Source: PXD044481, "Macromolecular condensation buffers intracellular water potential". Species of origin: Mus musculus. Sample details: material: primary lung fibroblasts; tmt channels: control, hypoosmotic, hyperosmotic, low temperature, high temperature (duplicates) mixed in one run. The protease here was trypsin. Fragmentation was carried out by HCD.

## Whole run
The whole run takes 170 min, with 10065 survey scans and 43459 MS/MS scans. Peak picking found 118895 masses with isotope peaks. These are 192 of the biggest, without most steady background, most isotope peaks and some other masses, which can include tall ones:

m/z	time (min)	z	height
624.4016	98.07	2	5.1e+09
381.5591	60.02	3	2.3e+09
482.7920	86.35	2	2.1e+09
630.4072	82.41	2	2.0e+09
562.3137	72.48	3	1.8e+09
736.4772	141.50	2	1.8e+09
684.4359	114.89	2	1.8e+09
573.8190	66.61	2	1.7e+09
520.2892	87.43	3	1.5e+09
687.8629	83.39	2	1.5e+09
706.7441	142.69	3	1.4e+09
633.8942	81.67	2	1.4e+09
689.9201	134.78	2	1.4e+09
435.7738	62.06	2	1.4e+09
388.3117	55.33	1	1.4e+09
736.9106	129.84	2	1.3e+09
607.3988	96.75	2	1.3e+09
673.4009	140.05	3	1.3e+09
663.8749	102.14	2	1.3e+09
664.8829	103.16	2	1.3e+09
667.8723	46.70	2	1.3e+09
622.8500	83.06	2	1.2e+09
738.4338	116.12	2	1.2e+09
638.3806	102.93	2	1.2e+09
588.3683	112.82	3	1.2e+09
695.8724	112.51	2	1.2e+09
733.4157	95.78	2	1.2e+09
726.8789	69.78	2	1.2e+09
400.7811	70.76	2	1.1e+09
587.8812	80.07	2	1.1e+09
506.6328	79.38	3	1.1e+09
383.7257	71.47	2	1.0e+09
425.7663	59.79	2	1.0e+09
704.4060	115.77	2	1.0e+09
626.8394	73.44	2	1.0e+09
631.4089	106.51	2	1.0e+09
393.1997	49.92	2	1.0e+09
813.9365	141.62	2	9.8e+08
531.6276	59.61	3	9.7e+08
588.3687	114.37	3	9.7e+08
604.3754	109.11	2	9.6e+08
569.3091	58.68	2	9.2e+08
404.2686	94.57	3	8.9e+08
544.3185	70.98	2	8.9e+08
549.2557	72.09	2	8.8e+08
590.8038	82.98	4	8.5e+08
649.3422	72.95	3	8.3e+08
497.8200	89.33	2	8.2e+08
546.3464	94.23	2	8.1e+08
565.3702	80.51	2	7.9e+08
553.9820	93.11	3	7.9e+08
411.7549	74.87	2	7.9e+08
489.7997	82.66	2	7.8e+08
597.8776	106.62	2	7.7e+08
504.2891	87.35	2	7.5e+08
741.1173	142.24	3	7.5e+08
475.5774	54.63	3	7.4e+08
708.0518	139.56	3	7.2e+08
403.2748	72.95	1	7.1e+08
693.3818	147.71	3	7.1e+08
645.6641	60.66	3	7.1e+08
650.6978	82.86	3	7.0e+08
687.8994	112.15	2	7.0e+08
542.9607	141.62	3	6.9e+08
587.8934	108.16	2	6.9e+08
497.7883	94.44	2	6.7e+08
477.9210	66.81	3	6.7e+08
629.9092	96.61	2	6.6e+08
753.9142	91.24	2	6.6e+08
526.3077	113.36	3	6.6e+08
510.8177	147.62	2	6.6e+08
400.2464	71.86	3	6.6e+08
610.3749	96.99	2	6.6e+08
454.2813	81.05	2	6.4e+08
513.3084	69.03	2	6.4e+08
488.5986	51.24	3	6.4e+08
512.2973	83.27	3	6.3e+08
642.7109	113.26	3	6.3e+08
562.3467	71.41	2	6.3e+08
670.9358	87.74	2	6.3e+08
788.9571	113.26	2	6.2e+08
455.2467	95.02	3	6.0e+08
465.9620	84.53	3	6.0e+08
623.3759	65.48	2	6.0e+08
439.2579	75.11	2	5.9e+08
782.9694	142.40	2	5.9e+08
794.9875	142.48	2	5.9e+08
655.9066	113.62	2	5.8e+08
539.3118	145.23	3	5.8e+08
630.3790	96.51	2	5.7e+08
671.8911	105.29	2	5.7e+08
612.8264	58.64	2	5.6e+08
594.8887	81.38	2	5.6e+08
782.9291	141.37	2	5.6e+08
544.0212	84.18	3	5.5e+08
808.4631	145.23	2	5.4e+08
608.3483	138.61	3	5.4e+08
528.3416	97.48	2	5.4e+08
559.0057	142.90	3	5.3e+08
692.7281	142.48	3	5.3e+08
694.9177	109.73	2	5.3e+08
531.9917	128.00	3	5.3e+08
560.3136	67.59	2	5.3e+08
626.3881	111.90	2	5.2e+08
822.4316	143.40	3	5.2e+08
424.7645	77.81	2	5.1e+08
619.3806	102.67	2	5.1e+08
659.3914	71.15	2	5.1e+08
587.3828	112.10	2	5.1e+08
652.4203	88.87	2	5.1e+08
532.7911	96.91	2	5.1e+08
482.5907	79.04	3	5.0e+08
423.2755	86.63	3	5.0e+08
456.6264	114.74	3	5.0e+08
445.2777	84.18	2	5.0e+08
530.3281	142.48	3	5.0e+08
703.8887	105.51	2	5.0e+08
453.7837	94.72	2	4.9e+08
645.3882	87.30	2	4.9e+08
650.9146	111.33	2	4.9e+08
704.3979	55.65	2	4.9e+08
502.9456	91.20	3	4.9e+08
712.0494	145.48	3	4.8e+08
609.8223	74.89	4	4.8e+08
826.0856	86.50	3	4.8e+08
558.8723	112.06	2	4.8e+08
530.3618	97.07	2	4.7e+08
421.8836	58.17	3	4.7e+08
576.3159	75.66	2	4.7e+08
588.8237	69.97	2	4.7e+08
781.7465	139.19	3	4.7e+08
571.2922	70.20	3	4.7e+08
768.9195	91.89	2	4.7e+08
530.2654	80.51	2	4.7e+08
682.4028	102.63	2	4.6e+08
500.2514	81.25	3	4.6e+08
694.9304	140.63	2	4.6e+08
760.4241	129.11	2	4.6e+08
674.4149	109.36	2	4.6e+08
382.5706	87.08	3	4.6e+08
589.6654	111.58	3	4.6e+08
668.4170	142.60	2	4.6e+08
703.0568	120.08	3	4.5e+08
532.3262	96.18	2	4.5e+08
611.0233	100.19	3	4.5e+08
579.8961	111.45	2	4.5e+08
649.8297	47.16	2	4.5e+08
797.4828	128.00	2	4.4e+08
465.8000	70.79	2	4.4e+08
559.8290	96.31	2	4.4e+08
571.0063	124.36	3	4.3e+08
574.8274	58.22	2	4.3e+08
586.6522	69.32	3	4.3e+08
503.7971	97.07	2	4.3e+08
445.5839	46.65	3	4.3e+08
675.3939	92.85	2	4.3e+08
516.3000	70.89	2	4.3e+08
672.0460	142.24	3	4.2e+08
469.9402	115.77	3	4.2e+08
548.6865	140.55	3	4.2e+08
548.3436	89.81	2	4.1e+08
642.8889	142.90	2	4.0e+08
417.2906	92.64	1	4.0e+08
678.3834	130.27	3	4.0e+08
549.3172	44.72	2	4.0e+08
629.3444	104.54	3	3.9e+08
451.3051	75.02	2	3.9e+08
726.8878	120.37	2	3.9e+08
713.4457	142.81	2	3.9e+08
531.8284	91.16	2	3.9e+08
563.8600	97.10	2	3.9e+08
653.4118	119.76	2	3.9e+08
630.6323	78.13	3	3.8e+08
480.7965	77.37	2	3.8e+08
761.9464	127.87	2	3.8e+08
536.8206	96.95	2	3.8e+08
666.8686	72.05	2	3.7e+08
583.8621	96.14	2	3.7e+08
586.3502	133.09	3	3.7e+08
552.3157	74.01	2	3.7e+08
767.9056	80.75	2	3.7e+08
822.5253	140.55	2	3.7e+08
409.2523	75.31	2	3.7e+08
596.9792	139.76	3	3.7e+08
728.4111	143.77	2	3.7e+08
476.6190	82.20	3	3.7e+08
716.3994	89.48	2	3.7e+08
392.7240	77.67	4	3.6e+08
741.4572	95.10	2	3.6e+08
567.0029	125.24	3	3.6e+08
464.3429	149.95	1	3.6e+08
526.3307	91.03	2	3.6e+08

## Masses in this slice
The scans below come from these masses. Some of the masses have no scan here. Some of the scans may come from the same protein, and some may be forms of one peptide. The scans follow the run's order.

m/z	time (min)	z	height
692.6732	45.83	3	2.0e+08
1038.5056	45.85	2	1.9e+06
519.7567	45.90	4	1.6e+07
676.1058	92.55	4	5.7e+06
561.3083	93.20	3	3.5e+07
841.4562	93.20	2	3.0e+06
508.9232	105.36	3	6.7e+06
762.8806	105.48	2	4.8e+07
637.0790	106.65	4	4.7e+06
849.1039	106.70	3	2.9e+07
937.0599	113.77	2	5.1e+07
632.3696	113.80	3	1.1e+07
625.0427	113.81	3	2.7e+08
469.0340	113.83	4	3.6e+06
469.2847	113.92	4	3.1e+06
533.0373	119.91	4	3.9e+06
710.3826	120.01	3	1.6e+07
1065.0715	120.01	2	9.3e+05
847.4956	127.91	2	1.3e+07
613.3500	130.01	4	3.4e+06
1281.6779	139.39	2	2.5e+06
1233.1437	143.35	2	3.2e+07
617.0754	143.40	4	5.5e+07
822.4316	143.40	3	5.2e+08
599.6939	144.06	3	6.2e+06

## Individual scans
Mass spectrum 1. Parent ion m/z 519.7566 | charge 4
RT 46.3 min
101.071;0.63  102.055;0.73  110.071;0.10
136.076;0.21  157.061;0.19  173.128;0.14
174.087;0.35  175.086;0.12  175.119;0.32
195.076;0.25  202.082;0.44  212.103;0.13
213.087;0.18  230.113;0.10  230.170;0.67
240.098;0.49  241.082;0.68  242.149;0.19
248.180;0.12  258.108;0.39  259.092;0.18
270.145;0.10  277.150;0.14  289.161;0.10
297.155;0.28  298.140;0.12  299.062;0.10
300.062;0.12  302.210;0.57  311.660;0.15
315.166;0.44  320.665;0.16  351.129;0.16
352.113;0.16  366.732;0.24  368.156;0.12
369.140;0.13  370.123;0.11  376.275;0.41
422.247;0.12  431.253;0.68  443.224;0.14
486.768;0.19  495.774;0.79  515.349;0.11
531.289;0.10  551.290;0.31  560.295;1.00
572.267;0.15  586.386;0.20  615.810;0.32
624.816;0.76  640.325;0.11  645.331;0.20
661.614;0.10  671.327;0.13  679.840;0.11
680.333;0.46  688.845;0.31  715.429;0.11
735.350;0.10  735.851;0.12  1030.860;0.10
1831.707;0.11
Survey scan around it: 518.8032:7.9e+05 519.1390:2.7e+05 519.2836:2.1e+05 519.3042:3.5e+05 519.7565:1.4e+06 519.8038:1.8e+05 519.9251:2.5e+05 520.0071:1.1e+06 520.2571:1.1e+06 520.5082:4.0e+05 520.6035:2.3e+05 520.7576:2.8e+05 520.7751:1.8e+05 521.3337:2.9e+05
Marked peaks:
376.275 y1 +K(+229.16)
302.210 y3++ +AR
366.732 y4++ +E
431.253 y5++ +E
495.774 y6++ +E
560.295 y7++ +E
624.816 y8++ +E
688.845 y9++ +Q
202.082 b2 +NS
315.166 b3 +L
443.224 b4 +Q
572.267 b5 +E
515.349 y2-NH3
586.386 y3-NH3
715.429 y4-NH3
422.247 y5-H2O++
486.768 y6-H2O++
551.290 y7-H2O++
615.810 y8-H2O++
679.840 y9-H2O++
680.333 y9-NH3++
297.155 b3-H2O
298.140 b3-NH3
174.087 a2
230.113 int(QE-CO)
240.098 int(QE-H2O)
241.082 int(EE-H2O)
242.149 int(LQ)
258.108 int(QE)
259.092 int(EE)
101.071 imm(Q)
102.055 imm(E)
230.170 intact tag
Sequence: NSLQEQQEEEEEARK(+229.16)
Confidence in the match: 99%
Source protein: Myosin-10 (Myh10, Q61879)

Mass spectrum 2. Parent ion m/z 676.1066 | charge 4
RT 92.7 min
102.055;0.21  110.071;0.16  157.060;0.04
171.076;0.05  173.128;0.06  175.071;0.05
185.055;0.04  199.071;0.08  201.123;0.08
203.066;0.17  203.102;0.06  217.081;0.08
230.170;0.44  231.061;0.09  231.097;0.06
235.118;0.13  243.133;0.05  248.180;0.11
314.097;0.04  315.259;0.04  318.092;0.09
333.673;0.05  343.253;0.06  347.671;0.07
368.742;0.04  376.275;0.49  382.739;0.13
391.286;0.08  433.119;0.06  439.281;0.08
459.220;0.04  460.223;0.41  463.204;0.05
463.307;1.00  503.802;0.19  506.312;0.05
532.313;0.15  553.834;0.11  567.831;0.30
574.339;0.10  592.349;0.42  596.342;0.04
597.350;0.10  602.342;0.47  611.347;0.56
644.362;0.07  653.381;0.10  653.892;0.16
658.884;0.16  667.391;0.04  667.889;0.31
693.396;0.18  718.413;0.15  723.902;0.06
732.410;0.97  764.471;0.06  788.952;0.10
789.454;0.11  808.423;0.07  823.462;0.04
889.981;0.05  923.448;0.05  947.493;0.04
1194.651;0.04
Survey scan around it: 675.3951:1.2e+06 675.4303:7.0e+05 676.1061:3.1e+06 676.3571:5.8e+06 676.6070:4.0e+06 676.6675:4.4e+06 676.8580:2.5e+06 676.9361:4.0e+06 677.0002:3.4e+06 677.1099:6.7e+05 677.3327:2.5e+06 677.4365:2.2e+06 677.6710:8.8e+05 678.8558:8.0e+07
Marked peaks:
376.275 y1 +K(+229.16)
463.307 y2 +S
592.349 y3 +E
693.396 y4 +T
808.423 y5 +D
923.448 y6 +D
764.471 b4
382.739 b4++
439.281 b5++ +I
503.802 b6++ +E
532.313 b7++ +G
567.831 b8++ +A
611.347 b9++ +S
667.889 b10++ +L
732.410 b11++ +E
788.952 b12++ +L
889.981 b14++ +SD
947.493 b15++ +D
574.339 y3-H2O
602.342 b9-H2O++
658.884 b10-H2O++
723.902 b11-NH3++
823.462 b13-H2O++
173.128 int(SL-CO)
175.071 int(SD-CO)
185.055 int(SD-H2O)
199.071 int(DT-H2O)
201.123 int(SL)
203.066 int(SD)
203.102 int(TE-CO)
217.081 int(DT)
231.061 int(DD)
231.097 int(TE)
243.133 int(IE)
318.092 int(SDD)
433.119 int(SDDD)
102.055 imm(E)
110.071 imm(H)
230.170 intact tag
789.454 b12++ isotope
Sequence: (+229.16)-RQLHIEGASLELSDDDTESK(+229.16)
Confidence in the match: 99%
Source protein: Myosin-10 (Myh10, Q61879)

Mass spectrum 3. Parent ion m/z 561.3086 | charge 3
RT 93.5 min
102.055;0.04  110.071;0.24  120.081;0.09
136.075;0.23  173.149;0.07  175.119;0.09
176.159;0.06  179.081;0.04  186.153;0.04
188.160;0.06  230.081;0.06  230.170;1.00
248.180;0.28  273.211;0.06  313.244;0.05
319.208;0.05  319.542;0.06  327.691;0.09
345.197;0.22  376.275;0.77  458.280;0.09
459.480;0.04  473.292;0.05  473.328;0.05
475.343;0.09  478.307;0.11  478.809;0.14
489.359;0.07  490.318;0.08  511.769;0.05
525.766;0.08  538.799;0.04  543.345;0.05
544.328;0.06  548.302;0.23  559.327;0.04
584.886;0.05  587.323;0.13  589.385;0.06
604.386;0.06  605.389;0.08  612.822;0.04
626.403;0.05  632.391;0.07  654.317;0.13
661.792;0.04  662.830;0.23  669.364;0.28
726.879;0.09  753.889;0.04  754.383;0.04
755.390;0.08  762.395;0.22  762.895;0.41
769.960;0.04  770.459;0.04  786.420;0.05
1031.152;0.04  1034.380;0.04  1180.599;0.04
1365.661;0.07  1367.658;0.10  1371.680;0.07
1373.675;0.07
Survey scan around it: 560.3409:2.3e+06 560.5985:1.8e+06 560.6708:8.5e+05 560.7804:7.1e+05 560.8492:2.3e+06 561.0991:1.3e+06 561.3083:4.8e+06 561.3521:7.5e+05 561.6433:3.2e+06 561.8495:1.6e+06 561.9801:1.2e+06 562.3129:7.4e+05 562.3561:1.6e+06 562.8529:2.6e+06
Marked peaks:
376.275 y1 +K(+229.16)
490.318 y2 +N
632.391 y4 +AA
548.302 y8++
612.822 y9++ +E
669.364 y10++ +L
345.197 b1 +(+229.16)-D
458.280 b2 +L
587.323 b3 +E
786.420 b5 +AQ
473.292 y2-NH3
543.345 y3-H2O
544.328 y3-NH3
559.327 a3
102.055 imm(E)
230.170 intact tag
Sequence: (+229.16)-DLEAQIEAANK(+229.16) with a sodium ion in place of a proton (+21.982 Da); the site is not settled
Confidence in the match: 90%
Source protein: Myosin-10 (Myh10, Q61879)

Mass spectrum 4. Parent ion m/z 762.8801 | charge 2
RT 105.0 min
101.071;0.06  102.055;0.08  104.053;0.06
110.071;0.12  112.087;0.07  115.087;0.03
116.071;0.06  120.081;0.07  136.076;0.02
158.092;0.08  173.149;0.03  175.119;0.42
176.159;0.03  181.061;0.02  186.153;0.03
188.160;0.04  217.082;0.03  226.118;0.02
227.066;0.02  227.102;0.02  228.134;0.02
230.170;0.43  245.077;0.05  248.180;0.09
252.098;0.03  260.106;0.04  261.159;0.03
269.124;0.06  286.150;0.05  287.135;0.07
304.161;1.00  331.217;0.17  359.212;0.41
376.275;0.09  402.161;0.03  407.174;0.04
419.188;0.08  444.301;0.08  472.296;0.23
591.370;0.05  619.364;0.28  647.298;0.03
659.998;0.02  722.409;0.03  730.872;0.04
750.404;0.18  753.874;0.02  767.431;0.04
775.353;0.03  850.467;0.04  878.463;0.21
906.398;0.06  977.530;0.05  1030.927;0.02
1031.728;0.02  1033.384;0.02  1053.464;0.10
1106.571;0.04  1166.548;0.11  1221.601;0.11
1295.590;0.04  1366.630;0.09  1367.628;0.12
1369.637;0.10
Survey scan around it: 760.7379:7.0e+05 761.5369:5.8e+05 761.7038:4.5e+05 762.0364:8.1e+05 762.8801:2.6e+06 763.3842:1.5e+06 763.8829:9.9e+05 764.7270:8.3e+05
Marked peaks:
175.119 y1 +R
304.161 y2 +E
419.188 y3 +D
647.298 y5 +VE
775.353 y6 +Q
906.398 y7 +M
1053.464 y8 +F
1166.548 y9 +I
359.212 b1 +(+229.16)-E
472.296 b2 +I
619.364 b3 +F
750.404 b4 +M
878.463 b5 +Q
977.530 b6 +V
1106.571 b7 +E
1221.601 b8 +D
158.092 y1-NH3
286.150 y2-H2O
287.135 y2-NH3
402.161 y3-NH3
331.217 a1
444.301 a2
591.370 a3
722.409 a4
850.467 a5
753.874 parent-H2O++
217.082 int(ED-CO)
227.066 int(ED-H2O)
228.134 int(QV)
245.077 int(ED)
260.106 int(MQ)
261.159 int(IF)
407.174 int(FMQ)
101.071 imm(Q)
102.055 imm(E)
104.053 imm(M)
112.087 imm(R-NH3)
120.081 imm(F)
230.170 intact tag
Sequence: (+229.16)-EIFMQVEDER
Confidence in the match: 99%
Source protein: Myosin-10 (Myh10, Q61879)

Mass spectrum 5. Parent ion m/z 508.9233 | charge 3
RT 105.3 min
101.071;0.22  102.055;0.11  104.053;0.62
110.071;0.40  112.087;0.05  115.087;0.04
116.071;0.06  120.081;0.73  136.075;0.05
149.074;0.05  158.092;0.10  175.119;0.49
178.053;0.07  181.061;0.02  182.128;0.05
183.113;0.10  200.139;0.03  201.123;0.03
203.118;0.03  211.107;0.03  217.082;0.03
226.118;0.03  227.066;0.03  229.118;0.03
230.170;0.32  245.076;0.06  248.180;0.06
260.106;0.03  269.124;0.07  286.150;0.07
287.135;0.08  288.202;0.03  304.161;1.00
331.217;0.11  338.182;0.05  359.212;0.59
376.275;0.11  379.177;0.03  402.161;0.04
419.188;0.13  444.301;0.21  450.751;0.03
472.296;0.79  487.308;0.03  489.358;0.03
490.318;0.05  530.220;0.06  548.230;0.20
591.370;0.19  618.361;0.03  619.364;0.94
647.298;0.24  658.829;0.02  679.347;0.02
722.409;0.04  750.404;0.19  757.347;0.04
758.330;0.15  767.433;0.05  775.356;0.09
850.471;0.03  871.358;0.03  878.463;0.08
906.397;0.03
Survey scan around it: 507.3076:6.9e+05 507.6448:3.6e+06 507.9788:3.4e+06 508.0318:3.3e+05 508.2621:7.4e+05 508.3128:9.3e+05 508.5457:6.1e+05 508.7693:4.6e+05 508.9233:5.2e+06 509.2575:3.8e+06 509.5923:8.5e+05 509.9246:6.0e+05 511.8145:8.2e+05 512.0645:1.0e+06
Same neutral mass as scan 4, in a different charge state and at about the same time. Shared peaks include scan 4's b4, b5, y1, y2, y3, y5, y6 and y7.
Marked peaks:
175.119 y1 +R
304.161 y2 +E
419.188 y3 +D
548.230 y4 +E
647.298 y5 +V
775.356 y6 +Q
906.397 y7 +M
359.212 b1 +(+229.16)-E
472.296 b2 +I
619.364 b3 +F
750.404 b4 +M
878.463 b5 +Q
158.092 y1-NH3
286.150 y2-H2O
287.135 y2-NH3
402.161 y3-NH3
530.220 y4-H2O
757.347 y6-H2O
758.330 y6-NH3
379.177 y6-H2O++
331.217 a1
444.301 a2
591.370 a3
722.409 a4
850.471 a5
201.123 int(VE-CO)
211.107 int(VE-H2O)
217.082 int(ED-CO)
227.066 int(ED-H2O)
229.118 int(VE)
245.076 int(ED)
260.106 int(MQ)
101.071 imm(Q)
102.055 imm(E)
104.053 imm(M)
112.087 imm(R-NH3)
120.081 imm(F)
230.170 intact tag
Sequence: (+229.16)-EIFMQVEDER
Confidence in the match: 99%
Source protein: Myosin-10 (Myh10, Q61879)

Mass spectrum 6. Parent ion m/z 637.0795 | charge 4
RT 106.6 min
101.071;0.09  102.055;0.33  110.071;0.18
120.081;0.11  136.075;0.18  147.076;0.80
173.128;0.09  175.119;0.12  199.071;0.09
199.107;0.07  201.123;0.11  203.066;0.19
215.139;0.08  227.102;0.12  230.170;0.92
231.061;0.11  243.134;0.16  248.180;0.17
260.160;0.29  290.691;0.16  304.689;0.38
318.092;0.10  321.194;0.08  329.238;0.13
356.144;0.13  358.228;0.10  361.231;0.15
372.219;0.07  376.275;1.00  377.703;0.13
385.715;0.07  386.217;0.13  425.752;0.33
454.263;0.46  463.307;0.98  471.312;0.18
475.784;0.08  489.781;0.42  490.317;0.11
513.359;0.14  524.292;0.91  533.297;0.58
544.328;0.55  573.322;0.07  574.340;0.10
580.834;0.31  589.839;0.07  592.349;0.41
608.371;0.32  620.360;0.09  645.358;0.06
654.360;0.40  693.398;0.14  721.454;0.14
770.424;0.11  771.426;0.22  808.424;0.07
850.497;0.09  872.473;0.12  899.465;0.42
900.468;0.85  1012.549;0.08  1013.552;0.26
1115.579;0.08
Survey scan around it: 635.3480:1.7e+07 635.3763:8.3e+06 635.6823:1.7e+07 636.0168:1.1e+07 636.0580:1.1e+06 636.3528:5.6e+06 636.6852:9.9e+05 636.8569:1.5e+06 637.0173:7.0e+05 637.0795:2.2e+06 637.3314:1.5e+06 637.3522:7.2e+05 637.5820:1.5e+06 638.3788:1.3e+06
Relative to scan 2, the neutral mass is about 156.11 Da lighter. Recurring here: that scan's y1, y2, y3, y4 and y5. Moved by the same mass, divided by the ion's charge: scan 2's b4 to 608.371 (b3 here), b4++ to 304.689 (b3++ here), b5++ to 361.231 (b4++ here), b6++ to 425.752 (b5++ here), b7++ to 454.263 (b6++ here).
Marked peaks:
376.275 y1 +K(+229.16)
463.307 y2 +S
592.349 y3 +E
693.398 y4 +T
808.424 y5 +D
358.228 b1 +(+229.16)-Q
471.312 b2 +L
608.371 b3 +H
304.689 b3++
721.454 b4 +I
361.231 b4++
850.497 b5 +E
425.752 b5++
454.263 b6++ +G
489.781 b7++ +A
533.297 b8++ +S
589.839 b9++ +L
654.360 b10++ +E
574.340 y3-H2O
524.292 b8-H2O++
580.834 b9-H2O++
645.358 b10-H2O++
173.128 int(SL-CO)
201.123 int(SL)
203.066 int(SD)
215.139 int(IE-CO)
231.061 int(DD)
243.134 int(IE)
318.092 int(SDD)
101.071 imm(Q)
102.055 imm(E)
110.071 imm(H)
230.170 intact tag
Sequence: (+229.16)-QLHIEGASLELSDDDTESK(+229.16)
Confidence in the match: 99%
Source protein: Myosin-10 (Myh10, Q61879)

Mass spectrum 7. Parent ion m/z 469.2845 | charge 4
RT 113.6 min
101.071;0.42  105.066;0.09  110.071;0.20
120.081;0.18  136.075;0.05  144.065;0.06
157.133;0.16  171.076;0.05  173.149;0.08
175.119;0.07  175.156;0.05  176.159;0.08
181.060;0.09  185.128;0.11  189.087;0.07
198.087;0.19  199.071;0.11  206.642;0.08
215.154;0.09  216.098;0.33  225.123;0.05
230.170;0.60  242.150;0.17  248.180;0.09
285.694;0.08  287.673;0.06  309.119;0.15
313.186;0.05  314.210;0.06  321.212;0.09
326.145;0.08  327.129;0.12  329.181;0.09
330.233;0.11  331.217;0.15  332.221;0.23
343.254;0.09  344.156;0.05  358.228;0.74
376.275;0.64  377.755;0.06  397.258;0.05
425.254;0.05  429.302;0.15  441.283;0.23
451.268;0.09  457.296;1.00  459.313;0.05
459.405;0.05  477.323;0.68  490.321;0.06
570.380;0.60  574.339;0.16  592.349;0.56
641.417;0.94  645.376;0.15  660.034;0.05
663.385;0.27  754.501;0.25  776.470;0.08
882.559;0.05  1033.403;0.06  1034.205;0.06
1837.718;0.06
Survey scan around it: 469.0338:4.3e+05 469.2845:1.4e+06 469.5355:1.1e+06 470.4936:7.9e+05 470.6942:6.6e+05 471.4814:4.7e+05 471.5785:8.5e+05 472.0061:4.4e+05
Marked peaks:
376.275 y1 +K(+229.16)
477.323 y2 +T
592.349 y3 +D
663.385 y4 +A
776.470 y5 +L
358.228 b1 +(+229.16)-Q
457.296 b2 +V
570.380 b3 +L
641.417 b4 +A
754.501 b5 +L
882.559 b6 +Q
459.313 y2-H2O
574.339 y3-H2O
287.673 y3-H2O++
645.376 y4-H2O
330.233 a1
429.302 a2
157.133 int(LA-CO)
185.128 int(LA)
198.087 int(QS-H2O)
216.098 int(QS)
242.150 int(LQ)
313.186 int(ALQ)
326.145 int(QSQ-H2O)
329.181 int(LQS)
344.156 int(QSQ)
101.071 imm(Q)
230.170 intact tag
Sequence: (+229.16)-QVLALQSQLADTK(+229.16) isolated at M+1
Confidence in the match: 99%
Source protein: Myosin-10 (Myh10, Q61879)

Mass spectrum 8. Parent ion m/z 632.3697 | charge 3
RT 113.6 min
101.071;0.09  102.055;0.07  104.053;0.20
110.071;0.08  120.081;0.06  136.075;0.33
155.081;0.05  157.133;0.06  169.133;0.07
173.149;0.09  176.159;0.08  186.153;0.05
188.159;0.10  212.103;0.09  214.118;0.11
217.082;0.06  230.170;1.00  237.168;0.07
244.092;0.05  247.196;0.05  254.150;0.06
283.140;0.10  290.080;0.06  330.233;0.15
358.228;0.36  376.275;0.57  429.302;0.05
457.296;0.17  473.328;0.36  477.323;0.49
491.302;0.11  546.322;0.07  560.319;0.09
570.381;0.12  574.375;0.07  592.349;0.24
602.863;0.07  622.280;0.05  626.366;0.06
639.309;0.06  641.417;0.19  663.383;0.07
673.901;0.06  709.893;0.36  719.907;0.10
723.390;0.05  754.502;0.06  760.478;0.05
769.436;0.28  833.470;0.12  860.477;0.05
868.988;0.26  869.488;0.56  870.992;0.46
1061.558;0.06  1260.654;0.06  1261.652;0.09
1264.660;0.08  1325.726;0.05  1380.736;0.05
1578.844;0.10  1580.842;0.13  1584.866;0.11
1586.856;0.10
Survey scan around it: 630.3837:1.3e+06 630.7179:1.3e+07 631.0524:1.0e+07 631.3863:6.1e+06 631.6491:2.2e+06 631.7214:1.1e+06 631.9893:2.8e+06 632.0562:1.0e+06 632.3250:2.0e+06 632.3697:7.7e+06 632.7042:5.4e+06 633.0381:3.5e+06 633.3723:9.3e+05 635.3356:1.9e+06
Marked peaks: nothing assigned
Sequence: unassigned

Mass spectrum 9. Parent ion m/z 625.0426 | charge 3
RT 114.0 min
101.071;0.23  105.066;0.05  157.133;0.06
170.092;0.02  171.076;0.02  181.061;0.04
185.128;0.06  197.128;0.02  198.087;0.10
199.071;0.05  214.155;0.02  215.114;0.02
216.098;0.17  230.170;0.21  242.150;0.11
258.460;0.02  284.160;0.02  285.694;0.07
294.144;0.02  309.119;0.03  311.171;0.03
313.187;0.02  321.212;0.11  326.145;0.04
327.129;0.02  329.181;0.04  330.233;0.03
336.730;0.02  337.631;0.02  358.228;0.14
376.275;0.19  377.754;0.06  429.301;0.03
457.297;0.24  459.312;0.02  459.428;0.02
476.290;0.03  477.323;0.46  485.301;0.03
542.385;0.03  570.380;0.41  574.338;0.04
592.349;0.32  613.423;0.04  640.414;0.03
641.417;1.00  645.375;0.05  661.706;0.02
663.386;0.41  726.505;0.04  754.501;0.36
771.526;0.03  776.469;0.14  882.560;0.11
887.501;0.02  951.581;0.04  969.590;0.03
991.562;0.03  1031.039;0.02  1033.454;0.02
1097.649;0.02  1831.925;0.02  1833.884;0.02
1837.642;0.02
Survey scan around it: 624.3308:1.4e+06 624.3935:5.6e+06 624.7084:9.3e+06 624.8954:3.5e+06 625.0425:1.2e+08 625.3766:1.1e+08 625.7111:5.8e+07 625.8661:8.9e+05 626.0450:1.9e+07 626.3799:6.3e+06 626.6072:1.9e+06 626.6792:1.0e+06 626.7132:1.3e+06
Marked peaks:
376.275 y1 +K(+229.16)
477.323 y2 +T
592.349 y3 +D
663.386 y4 +A
776.469 y5 +L
991.562 y7 +SQ
358.228 b1 +(+229.16)-Q
457.297 b2 +V
570.380 b3 +L
641.417 b4 +A
754.501 b5 +L
882.560 b6 +Q
969.590 b7 +S
1097.649 b8 +Q
459.312 y2-H2O
574.338 y3-H2O
645.375 y4-H2O
887.501 y6-NH3
951.581 b7-H2O
330.233 a1
429.301 a2
542.385 a3
613.423 a4
726.505 a5
157.133 int(LA-CO)
185.128 int(LA)
198.087 int(QS-H2O)
214.155 int(LQ-CO)
216.098 int(QS)
242.150 int(LQ)
311.171 int(LQS-H2O)
313.187 int(ALQ)
329.181 int(LQS)
101.071 imm(Q)
230.170 intact tag
Sequence: (+229.16)-QVLALQSQLADTK(+229.16)
Confidence in the match: 99%
Source protein: Myosin-10 (Myh10, Q61879)

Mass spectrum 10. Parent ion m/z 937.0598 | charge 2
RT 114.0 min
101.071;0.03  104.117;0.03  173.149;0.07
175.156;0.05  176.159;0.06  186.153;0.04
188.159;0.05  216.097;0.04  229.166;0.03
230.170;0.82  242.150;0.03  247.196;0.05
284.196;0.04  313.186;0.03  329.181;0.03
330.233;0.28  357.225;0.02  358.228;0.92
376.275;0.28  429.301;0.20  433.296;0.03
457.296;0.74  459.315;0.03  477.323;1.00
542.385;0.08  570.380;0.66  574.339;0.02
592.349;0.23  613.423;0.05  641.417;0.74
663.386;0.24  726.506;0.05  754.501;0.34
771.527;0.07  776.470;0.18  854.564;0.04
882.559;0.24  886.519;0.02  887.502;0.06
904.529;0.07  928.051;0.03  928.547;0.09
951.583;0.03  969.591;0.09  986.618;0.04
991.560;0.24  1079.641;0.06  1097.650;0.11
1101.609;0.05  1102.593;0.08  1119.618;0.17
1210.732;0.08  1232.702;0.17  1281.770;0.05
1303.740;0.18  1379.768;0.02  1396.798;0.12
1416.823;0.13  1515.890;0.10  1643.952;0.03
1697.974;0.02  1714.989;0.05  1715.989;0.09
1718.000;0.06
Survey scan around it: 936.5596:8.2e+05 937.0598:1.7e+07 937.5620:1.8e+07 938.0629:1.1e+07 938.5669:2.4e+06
The same neutral mass as scan 9, in a different charge state and at about the same time. Shared peaks include that scan's b7, b8, y1, y2, y3, y4, y5 and y7.
Marked peaks:
376.275 y1 +K(+229.16)
477.323 y2 +T
592.349 y3 +D
663.386 y4 +A
776.470 y5 +L
904.529 y6 +Q
991.560 y7 +S
1119.618 y8 +Q
1232.702 y9 +L
1303.740 y10 +A
1416.823 y11 +L
1515.890 y12 +V
358.228 b1 +(+229.16)-Q
457.296 b2 +V
570.380 b3 +L
641.417 b4 +A
754.501 b5 +L
882.559 b6 +Q
969.591 b7 +S
1097.650 b8 +Q
1210.732 b9 +L
1281.770 b10 +A
1396.798 b11 +D
459.315 y2-H2O
574.339 y3-H2O
886.519 y6-H2O
887.502 y6-NH3
1101.609 y8-H2O
1102.593 y8-NH3
951.583 b7-H2O
1079.641 b8-H2O
1379.768 b11-NH3
330.233 a1
429.301 a2
542.385 a3
613.423 a4
726.506 a5
854.564 a6
928.051 parent-H2O++
928.547 parent-NH3++
216.097 int(QS)
242.150 int(LQ)
284.196 int(VLA)
313.186 int(ALQ)
329.181 int(LQS)
101.071 imm(Q)
230.170 intact tag
Sequence: (+229.16)-QVLALQSQLADTK(+229.16)
Confidence in the match: 99%
Source protein: Myosin-10 (Myh10, Q61879)

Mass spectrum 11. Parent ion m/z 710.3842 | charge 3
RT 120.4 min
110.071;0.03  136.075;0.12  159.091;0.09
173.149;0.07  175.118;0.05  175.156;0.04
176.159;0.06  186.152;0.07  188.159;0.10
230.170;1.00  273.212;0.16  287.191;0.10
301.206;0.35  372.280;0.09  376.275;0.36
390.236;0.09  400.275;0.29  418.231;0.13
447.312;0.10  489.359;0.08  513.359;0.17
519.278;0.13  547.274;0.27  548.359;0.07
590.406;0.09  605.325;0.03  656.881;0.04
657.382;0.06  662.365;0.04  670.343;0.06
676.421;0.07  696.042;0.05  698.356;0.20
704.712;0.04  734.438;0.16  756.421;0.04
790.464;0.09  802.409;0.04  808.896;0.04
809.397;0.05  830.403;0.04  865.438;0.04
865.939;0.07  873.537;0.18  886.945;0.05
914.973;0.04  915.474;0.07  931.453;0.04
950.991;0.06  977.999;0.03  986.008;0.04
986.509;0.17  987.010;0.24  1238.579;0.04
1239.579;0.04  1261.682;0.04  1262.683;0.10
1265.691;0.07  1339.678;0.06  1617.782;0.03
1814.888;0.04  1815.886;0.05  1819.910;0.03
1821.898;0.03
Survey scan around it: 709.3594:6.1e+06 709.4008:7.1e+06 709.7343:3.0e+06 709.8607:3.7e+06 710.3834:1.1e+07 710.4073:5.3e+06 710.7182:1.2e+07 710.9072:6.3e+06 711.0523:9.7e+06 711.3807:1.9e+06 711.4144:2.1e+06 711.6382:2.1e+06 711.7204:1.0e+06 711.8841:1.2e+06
Marked peaks:
376.275 y1 +K(+229.16)
447.312 y2 +A
548.359 y3 +T
734.438 y4 +W
1339.678 y10
670.343 y10++
808.896 y12++ +YN
865.438 y13++ +I
914.973 y14++ +V
301.206 b1 +(+229.16)-A
400.275 b2 +V
513.359 b3 +I
676.421 b4 +Y
790.464 b5 +N
273.212 a1
372.280 a2
704.712 parent-NH3+++
136.075 imm(Y)
159.091 imm(W)
230.170 intact tag
809.397 y12++ isotope
865.939 y13++ isotope
915.474 y14++ isotope
Sequence: (+229.16)-AVIYNPATQADWTAK(+229.16) with a sodium ion in place of a proton (+21.982 Da) (unlocalised)
Confidence in the match: 90%
Source protein: Myosin-10 (Myh10, Q61879)

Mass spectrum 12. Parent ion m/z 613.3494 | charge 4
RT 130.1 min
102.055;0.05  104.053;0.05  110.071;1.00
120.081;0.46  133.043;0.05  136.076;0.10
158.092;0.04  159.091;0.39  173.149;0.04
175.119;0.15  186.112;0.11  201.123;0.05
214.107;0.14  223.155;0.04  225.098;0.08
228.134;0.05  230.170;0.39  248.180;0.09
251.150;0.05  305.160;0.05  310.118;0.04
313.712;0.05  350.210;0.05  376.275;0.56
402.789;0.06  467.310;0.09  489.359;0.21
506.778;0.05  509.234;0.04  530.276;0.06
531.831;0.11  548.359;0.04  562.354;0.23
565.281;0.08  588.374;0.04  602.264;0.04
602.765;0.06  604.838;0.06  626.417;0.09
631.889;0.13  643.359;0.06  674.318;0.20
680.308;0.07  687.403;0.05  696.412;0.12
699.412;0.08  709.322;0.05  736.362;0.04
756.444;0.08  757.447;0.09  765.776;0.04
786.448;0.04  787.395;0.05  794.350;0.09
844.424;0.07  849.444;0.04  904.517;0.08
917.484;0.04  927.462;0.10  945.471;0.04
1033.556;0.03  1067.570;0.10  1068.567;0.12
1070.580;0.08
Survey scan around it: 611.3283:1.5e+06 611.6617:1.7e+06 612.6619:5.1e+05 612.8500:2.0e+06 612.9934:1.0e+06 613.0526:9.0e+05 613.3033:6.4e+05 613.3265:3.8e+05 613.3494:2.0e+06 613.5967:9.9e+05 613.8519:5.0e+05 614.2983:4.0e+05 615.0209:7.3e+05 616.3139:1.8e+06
Marked peaks:
376.275 y1 +K(+229.16)
402.789 y3++ +AK(+229.16)
467.310 y4++ +E
531.831 y5++ +E
588.374 y6++ +L
631.889 y7++ +S
696.412 y8++ +E
674.318 b4
787.395 b5 +L
844.424 b6 +G
945.471 b7 +T
687.403 y8-H2O++
927.462 b7-H2O
102.055 imm(E)
230.170 intact tag
Sequence: (+229.16)-VDDDLGTIESLEEAK(+229.16)K(+229.16) isolated at M+1
Confidence in the match: 99%
Source protein: Myosin-10 (Myh10, Q61879)

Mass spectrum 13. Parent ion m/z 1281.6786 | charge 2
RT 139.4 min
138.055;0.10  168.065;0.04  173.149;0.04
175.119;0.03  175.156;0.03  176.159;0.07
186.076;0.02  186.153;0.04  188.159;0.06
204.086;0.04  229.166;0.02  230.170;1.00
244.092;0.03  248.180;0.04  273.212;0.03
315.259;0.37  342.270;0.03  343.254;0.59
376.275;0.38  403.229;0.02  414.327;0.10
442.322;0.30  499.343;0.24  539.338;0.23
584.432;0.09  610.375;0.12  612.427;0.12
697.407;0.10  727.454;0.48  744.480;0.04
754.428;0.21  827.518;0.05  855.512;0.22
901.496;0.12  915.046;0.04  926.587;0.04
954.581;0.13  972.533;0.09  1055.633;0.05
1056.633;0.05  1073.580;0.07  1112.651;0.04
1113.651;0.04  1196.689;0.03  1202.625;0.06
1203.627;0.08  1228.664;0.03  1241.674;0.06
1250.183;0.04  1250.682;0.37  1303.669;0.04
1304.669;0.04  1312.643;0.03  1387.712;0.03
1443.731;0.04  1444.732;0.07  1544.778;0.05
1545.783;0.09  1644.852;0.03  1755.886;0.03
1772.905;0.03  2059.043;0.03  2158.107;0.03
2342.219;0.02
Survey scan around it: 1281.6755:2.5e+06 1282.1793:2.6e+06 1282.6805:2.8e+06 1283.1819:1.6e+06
Marked peaks:
376.275 y1 +K(+229.16)
539.338 y2 +Y
610.375 y3 +A
697.407 y4 +S
754.428 y5 +G
901.496 y6 +F
972.533 y7 +A
1073.580 y8 +T
1202.625 y9 +E
1303.669 y10 +T
343.254 b1 +(+229.16)-I
442.322 b2 +V
499.343 b3 +G
612.427 b4 +L
727.454 b5 +D
855.512 b6 +Q
954.581 b7 +V
1055.633 b8 +T
1112.651 b9 +G
1443.731 y12-CH4SO
1544.778 y13-CH4SO
1241.674 b10-H2O
315.259 a1
414.327 a2
584.432 a4
827.518 a6
926.587 a7
244.092 int(DQ)
230.170 intact tag
1056.633 b8 isotope
1113.651 b9 isotope
1203.627 y9 isotope
1304.669 y10 isotope
1444.732 y12-CH4SO isotope
Sequence: (+229.16)-IVGLDQVTGM(+15.99)TETAFGSAYK(+229.16)
Confidence in the match: 99%
Source protein: Myosin-10 (Myh10, Q61879)

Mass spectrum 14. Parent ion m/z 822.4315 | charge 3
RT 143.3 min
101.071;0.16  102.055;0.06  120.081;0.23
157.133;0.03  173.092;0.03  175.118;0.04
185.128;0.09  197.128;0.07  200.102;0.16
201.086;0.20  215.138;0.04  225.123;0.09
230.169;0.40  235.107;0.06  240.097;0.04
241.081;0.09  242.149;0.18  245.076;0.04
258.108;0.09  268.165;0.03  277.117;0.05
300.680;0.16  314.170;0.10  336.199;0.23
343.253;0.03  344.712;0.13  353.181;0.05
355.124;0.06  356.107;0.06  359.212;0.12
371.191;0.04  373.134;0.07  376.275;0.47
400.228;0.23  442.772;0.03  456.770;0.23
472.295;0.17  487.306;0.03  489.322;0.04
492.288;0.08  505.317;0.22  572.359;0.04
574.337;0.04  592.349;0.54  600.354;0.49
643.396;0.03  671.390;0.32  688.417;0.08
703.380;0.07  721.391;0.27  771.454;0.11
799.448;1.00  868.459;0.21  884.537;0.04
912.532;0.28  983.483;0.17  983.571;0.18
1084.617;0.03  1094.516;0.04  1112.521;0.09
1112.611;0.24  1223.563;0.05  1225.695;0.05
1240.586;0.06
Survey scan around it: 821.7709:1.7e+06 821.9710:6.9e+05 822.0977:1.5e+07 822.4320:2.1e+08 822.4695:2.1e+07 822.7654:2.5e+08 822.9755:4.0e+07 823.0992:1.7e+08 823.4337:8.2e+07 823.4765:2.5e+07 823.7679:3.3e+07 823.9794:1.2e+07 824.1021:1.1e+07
Marked peaks:
376.275 y1 +K(+229.16)
505.317 y2 +E
592.349 y3 +S
721.391 y4 +E
868.459 y5 +F
983.483 y6 +D
1112.521 y7 +E
1240.586 y8 +Q
359.212 b1 +(+229.16)-E
472.295 b2 +L
600.354 b3 +Q
671.390 b4 +A
799.448 b5 +Q
912.532 b6 +I
983.571 b7 +A
1112.611 b8 +E
1225.695 b9 +L
487.306 y2-H2O
574.337 y3-H2O
703.380 y4-H2O
1094.516 y7-H2O
1223.563 y8-NH3
572.359 a3
643.396 a4
771.454 a5
884.537 a6
1084.617 a8
157.133 int(IA-CO)
173.092 int(AE-CO)
185.128 int(IA)
200.102 int(QA)
201.086 int(AE)
240.097 int(QE-H2O)
242.149 int(LQ)
245.076 int(ED)
258.108 int(QE)
277.117 int(FE)
314.170 int(IAE)
353.181 int(ELQ-H2O)
355.124 int(QED-H2O)
371.191 int(ELQ)
373.134 int(QED)
101.071 imm(Q)
102.055 imm(E)
120.081 imm(F)
230.169 intact tag
Sequence: (+229.16)-ELQAQIAELQEDFESEK(+229.16)
Confidence in the match: 99%
Source protein: Myosin-10 (Myh10, Q61879)

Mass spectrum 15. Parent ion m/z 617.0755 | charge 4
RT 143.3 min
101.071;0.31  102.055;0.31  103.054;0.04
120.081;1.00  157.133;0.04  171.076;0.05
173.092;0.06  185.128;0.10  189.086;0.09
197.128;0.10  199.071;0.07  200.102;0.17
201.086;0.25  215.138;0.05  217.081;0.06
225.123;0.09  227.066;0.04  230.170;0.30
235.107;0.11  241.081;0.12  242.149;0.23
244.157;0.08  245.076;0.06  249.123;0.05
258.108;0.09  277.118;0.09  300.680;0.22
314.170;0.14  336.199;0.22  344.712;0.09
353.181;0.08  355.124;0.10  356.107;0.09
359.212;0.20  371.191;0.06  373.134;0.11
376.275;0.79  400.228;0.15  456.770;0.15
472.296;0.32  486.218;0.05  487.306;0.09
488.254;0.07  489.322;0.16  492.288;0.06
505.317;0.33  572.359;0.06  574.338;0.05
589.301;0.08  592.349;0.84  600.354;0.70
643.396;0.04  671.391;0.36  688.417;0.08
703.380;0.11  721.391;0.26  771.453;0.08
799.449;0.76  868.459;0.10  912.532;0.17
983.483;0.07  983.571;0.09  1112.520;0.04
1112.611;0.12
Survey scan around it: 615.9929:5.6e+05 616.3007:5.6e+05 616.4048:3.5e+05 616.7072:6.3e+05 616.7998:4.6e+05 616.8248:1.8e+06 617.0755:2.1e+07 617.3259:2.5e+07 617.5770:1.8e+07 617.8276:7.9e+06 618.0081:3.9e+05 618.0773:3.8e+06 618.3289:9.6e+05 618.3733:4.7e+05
The same neutral mass as scan 14, at another charge and at about the same time. Shared peaks include that scan's b8, y1, y2, y3, y4, y5, y6 and y7.
Marked peaks:
376.275 y1 +K(+229.16)
505.317 y2 +E
592.349 y3 +S
721.391 y4 +E
868.459 y5 +F
983.483 y6 +D
1112.520 y7 +E
359.212 b1 +(+229.16)-E
472.296 b2 +L
600.354 b3 +Q
671.391 b4 +A
799.449 b5 +Q
912.532 b6 +I
983.571 b7 +A
1112.611 b8 +E
487.306 y2-H2O
244.157 y2-H2O++
574.338 y3-H2O
703.380 y4-H2O
572.359 a3
643.396 a4
771.453 a5
157.133 int(IA-CO)
173.092 int(AE-CO)
185.128 int(IA)
189.086 int(ES-CO)
199.071 int(ES-H2O)
200.102 int(QA)
201.086 int(AE)
217.081 int(ES)
227.066 int(ED-H2O)
242.149 int(LQ)
245.076 int(ED)
249.123 int(FE-CO)
258.108 int(QE)
277.118 int(FE)
314.170 int(IAE)
353.181 int(ELQ-H2O)
355.124 int(QED-H2O)
371.191 int(ELQ)
373.134 int(QED)
486.218 int(LQED)
101.071 imm(Q)
102.055 imm(E)
120.081 imm(F)
230.170 intact tag
Sequence: (+229.16)-ELQAQIAELQEDFESEK(+229.16)
Confidence in the match: 99%
Source protein: Myosin-10 (Myh10, Q61879)

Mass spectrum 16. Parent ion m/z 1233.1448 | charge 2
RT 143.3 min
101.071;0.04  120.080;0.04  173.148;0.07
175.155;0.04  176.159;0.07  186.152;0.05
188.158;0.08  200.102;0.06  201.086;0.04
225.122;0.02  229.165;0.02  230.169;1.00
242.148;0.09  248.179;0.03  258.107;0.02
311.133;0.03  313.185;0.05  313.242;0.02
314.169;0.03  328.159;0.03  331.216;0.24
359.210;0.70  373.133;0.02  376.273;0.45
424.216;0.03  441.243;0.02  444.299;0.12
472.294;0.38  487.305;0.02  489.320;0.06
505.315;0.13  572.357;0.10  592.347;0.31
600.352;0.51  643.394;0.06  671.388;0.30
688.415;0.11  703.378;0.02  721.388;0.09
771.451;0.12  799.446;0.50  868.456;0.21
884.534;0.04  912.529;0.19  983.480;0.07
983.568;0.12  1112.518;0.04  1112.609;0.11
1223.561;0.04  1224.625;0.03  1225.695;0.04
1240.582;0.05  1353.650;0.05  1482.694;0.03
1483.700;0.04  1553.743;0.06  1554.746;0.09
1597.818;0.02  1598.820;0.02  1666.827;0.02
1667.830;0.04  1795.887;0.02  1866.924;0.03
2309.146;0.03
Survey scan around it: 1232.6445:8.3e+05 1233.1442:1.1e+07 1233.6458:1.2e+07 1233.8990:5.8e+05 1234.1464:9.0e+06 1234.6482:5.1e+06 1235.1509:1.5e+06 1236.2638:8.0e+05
Same neutral mass as scan 15, at another charge and at about the same time. The peaks in common include that scan's b8, y1, y2, y3, y4, y5, y6 and y7.
Marked peaks:
376.273 y1 +K(+229.16)
505.315 y2 +E
592.347 y3 +S
721.388 y4 +E
868.456 y5 +F
983.480 y6 +D
1112.518 y7 +E
1240.582 y8 +Q
1482.694 y10 +EL
1553.743 y11 +A
1666.827 y12 +I
359.210 b1 +(+229.16)-E
472.294 b2 +L
600.352 b3 +Q
671.388 b4 +A
799.446 b5 +Q
912.529 b6 +I
983.568 b7 +A
1112.609 b8 +E
1225.695 b9 +L
1597.818 b12 +QED
487.305 y2-H2O
703.378 y4-H2O
1223.561 y8-NH3
331.216 a1
444.299 a2
572.357 a3
643.394 a4
771.451 a5
884.534 a6
1224.625 parent-NH3++
200.102 int(QA)
201.086 int(AE)
242.148 int(LQ)
258.107 int(QE)
313.185 int(LQA)
314.169 int(IAE)
328.159 int(QAQ)
373.133 int(QED)
441.243 int(LQAQ)
101.071 imm(Q)
120.080 imm(F)
230.169 intact tag
1483.700 y10 isotope
1554.746 y11 isotope
1598.820 b12 isotope
1667.830 y12 isotope
Sequence: (+229.16)-ELQAQIAELQEDFESEK(+229.16)
Confidence in the match: 99%
Source protein: Myosin-10 (Myh10, Q61879)

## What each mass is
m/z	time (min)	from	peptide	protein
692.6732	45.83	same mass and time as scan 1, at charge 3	NSLQEQQEEEEEARK(+229.16)	Myh10
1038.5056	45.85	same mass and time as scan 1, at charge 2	NSLQEQQEEEEEARK(+229.16)	Myh10
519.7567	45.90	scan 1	NSLQEQQEEEEEARK(+229.16)	Myh10
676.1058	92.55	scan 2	(+229.16)-RQLHIEGASLELSDDDTESK(+229.16)	Myh10
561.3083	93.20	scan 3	(+229.16)-DLEAQIEAANK(+229.16) plus a sodium ion in place of a proton (+21.982 Da), site not determined	Myh10
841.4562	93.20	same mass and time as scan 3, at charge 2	(+229.16)-DLEAQIEAANK(+229.16) plus a sodium ion in place of a proton (+21.982 Da), site not determined	Myh10
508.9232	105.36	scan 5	(+229.16)-EIFMQVEDER	Myh10
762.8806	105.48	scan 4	(+229.16)-EIFMQVEDER	Myh10
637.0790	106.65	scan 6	(+229.16)-QLHIEGASLELSDDDTESK(+229.16)	Myh10
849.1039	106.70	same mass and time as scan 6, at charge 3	(+229.16)-QLHIEGASLELSDDDTESK(+229.16)	Myh10
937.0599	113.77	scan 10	(+229.16)-QVLALQSQLADTK(+229.16)	Myh10
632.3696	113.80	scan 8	unknown	-
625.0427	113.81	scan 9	(+229.16)-QVLALQSQLADTK(+229.16)	Myh10
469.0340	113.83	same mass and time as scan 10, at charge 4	(+229.16)-QVLALQSQLADTK(+229.16)	Myh10
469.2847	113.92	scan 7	(+229.16)-QVLALQSQLADTK(+229.16) isolated at M+1	Myh10
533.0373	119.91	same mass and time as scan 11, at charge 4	(+229.16)-AVIYNPATQADWTAK(+229.16) + a sodium ion in place of a proton (+21.982 Da) (site open)	Myh10
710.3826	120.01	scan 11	(+229.16)-AVIYNPATQADWTAK(+229.16) and a sodium ion in place of a proton (+21.982 Da), position not fixed by the fragments	Myh10
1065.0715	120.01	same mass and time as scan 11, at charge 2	(+229.16)-AVIYNPATQADWTAK(+229.16) with a sodium ion in place of a proton (+21.982 Da); the site is not settled	Myh10
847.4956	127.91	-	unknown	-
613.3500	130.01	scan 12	(+229.16)-VDDDLGTIESLEEAK(+229.16)K(+229.16) isolated at M+1	Myh10
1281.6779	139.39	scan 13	(+229.16)-IVGLDQVTGM(+15.99)TETAFGSAYK(+229.16)	Myh10
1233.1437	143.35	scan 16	(+229.16)-ELQAQIAELQEDFESEK(+229.16)	Myh10
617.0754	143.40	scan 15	(+229.16)-ELQAQIAELQEDFESEK(+229.16)	Myh10
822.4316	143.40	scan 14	(+229.16)-ELQAQIAELQEDFESEK(+229.16)	Myh10
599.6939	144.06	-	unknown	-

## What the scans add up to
- Scans 1, 2, 3, 4, 5, 6, 7, 9, 10, 11, 12, 13, 14, 15 and 16: 10 peptides of Myosin-10 (Myh10, Q61879). These scans cover residues 19-33, 625-644, 1115-1131, 1346-1360, 1365-1377, 1380-1395, 1628-1638, 1853-1862 and 1944-1963 of its 1976 residues.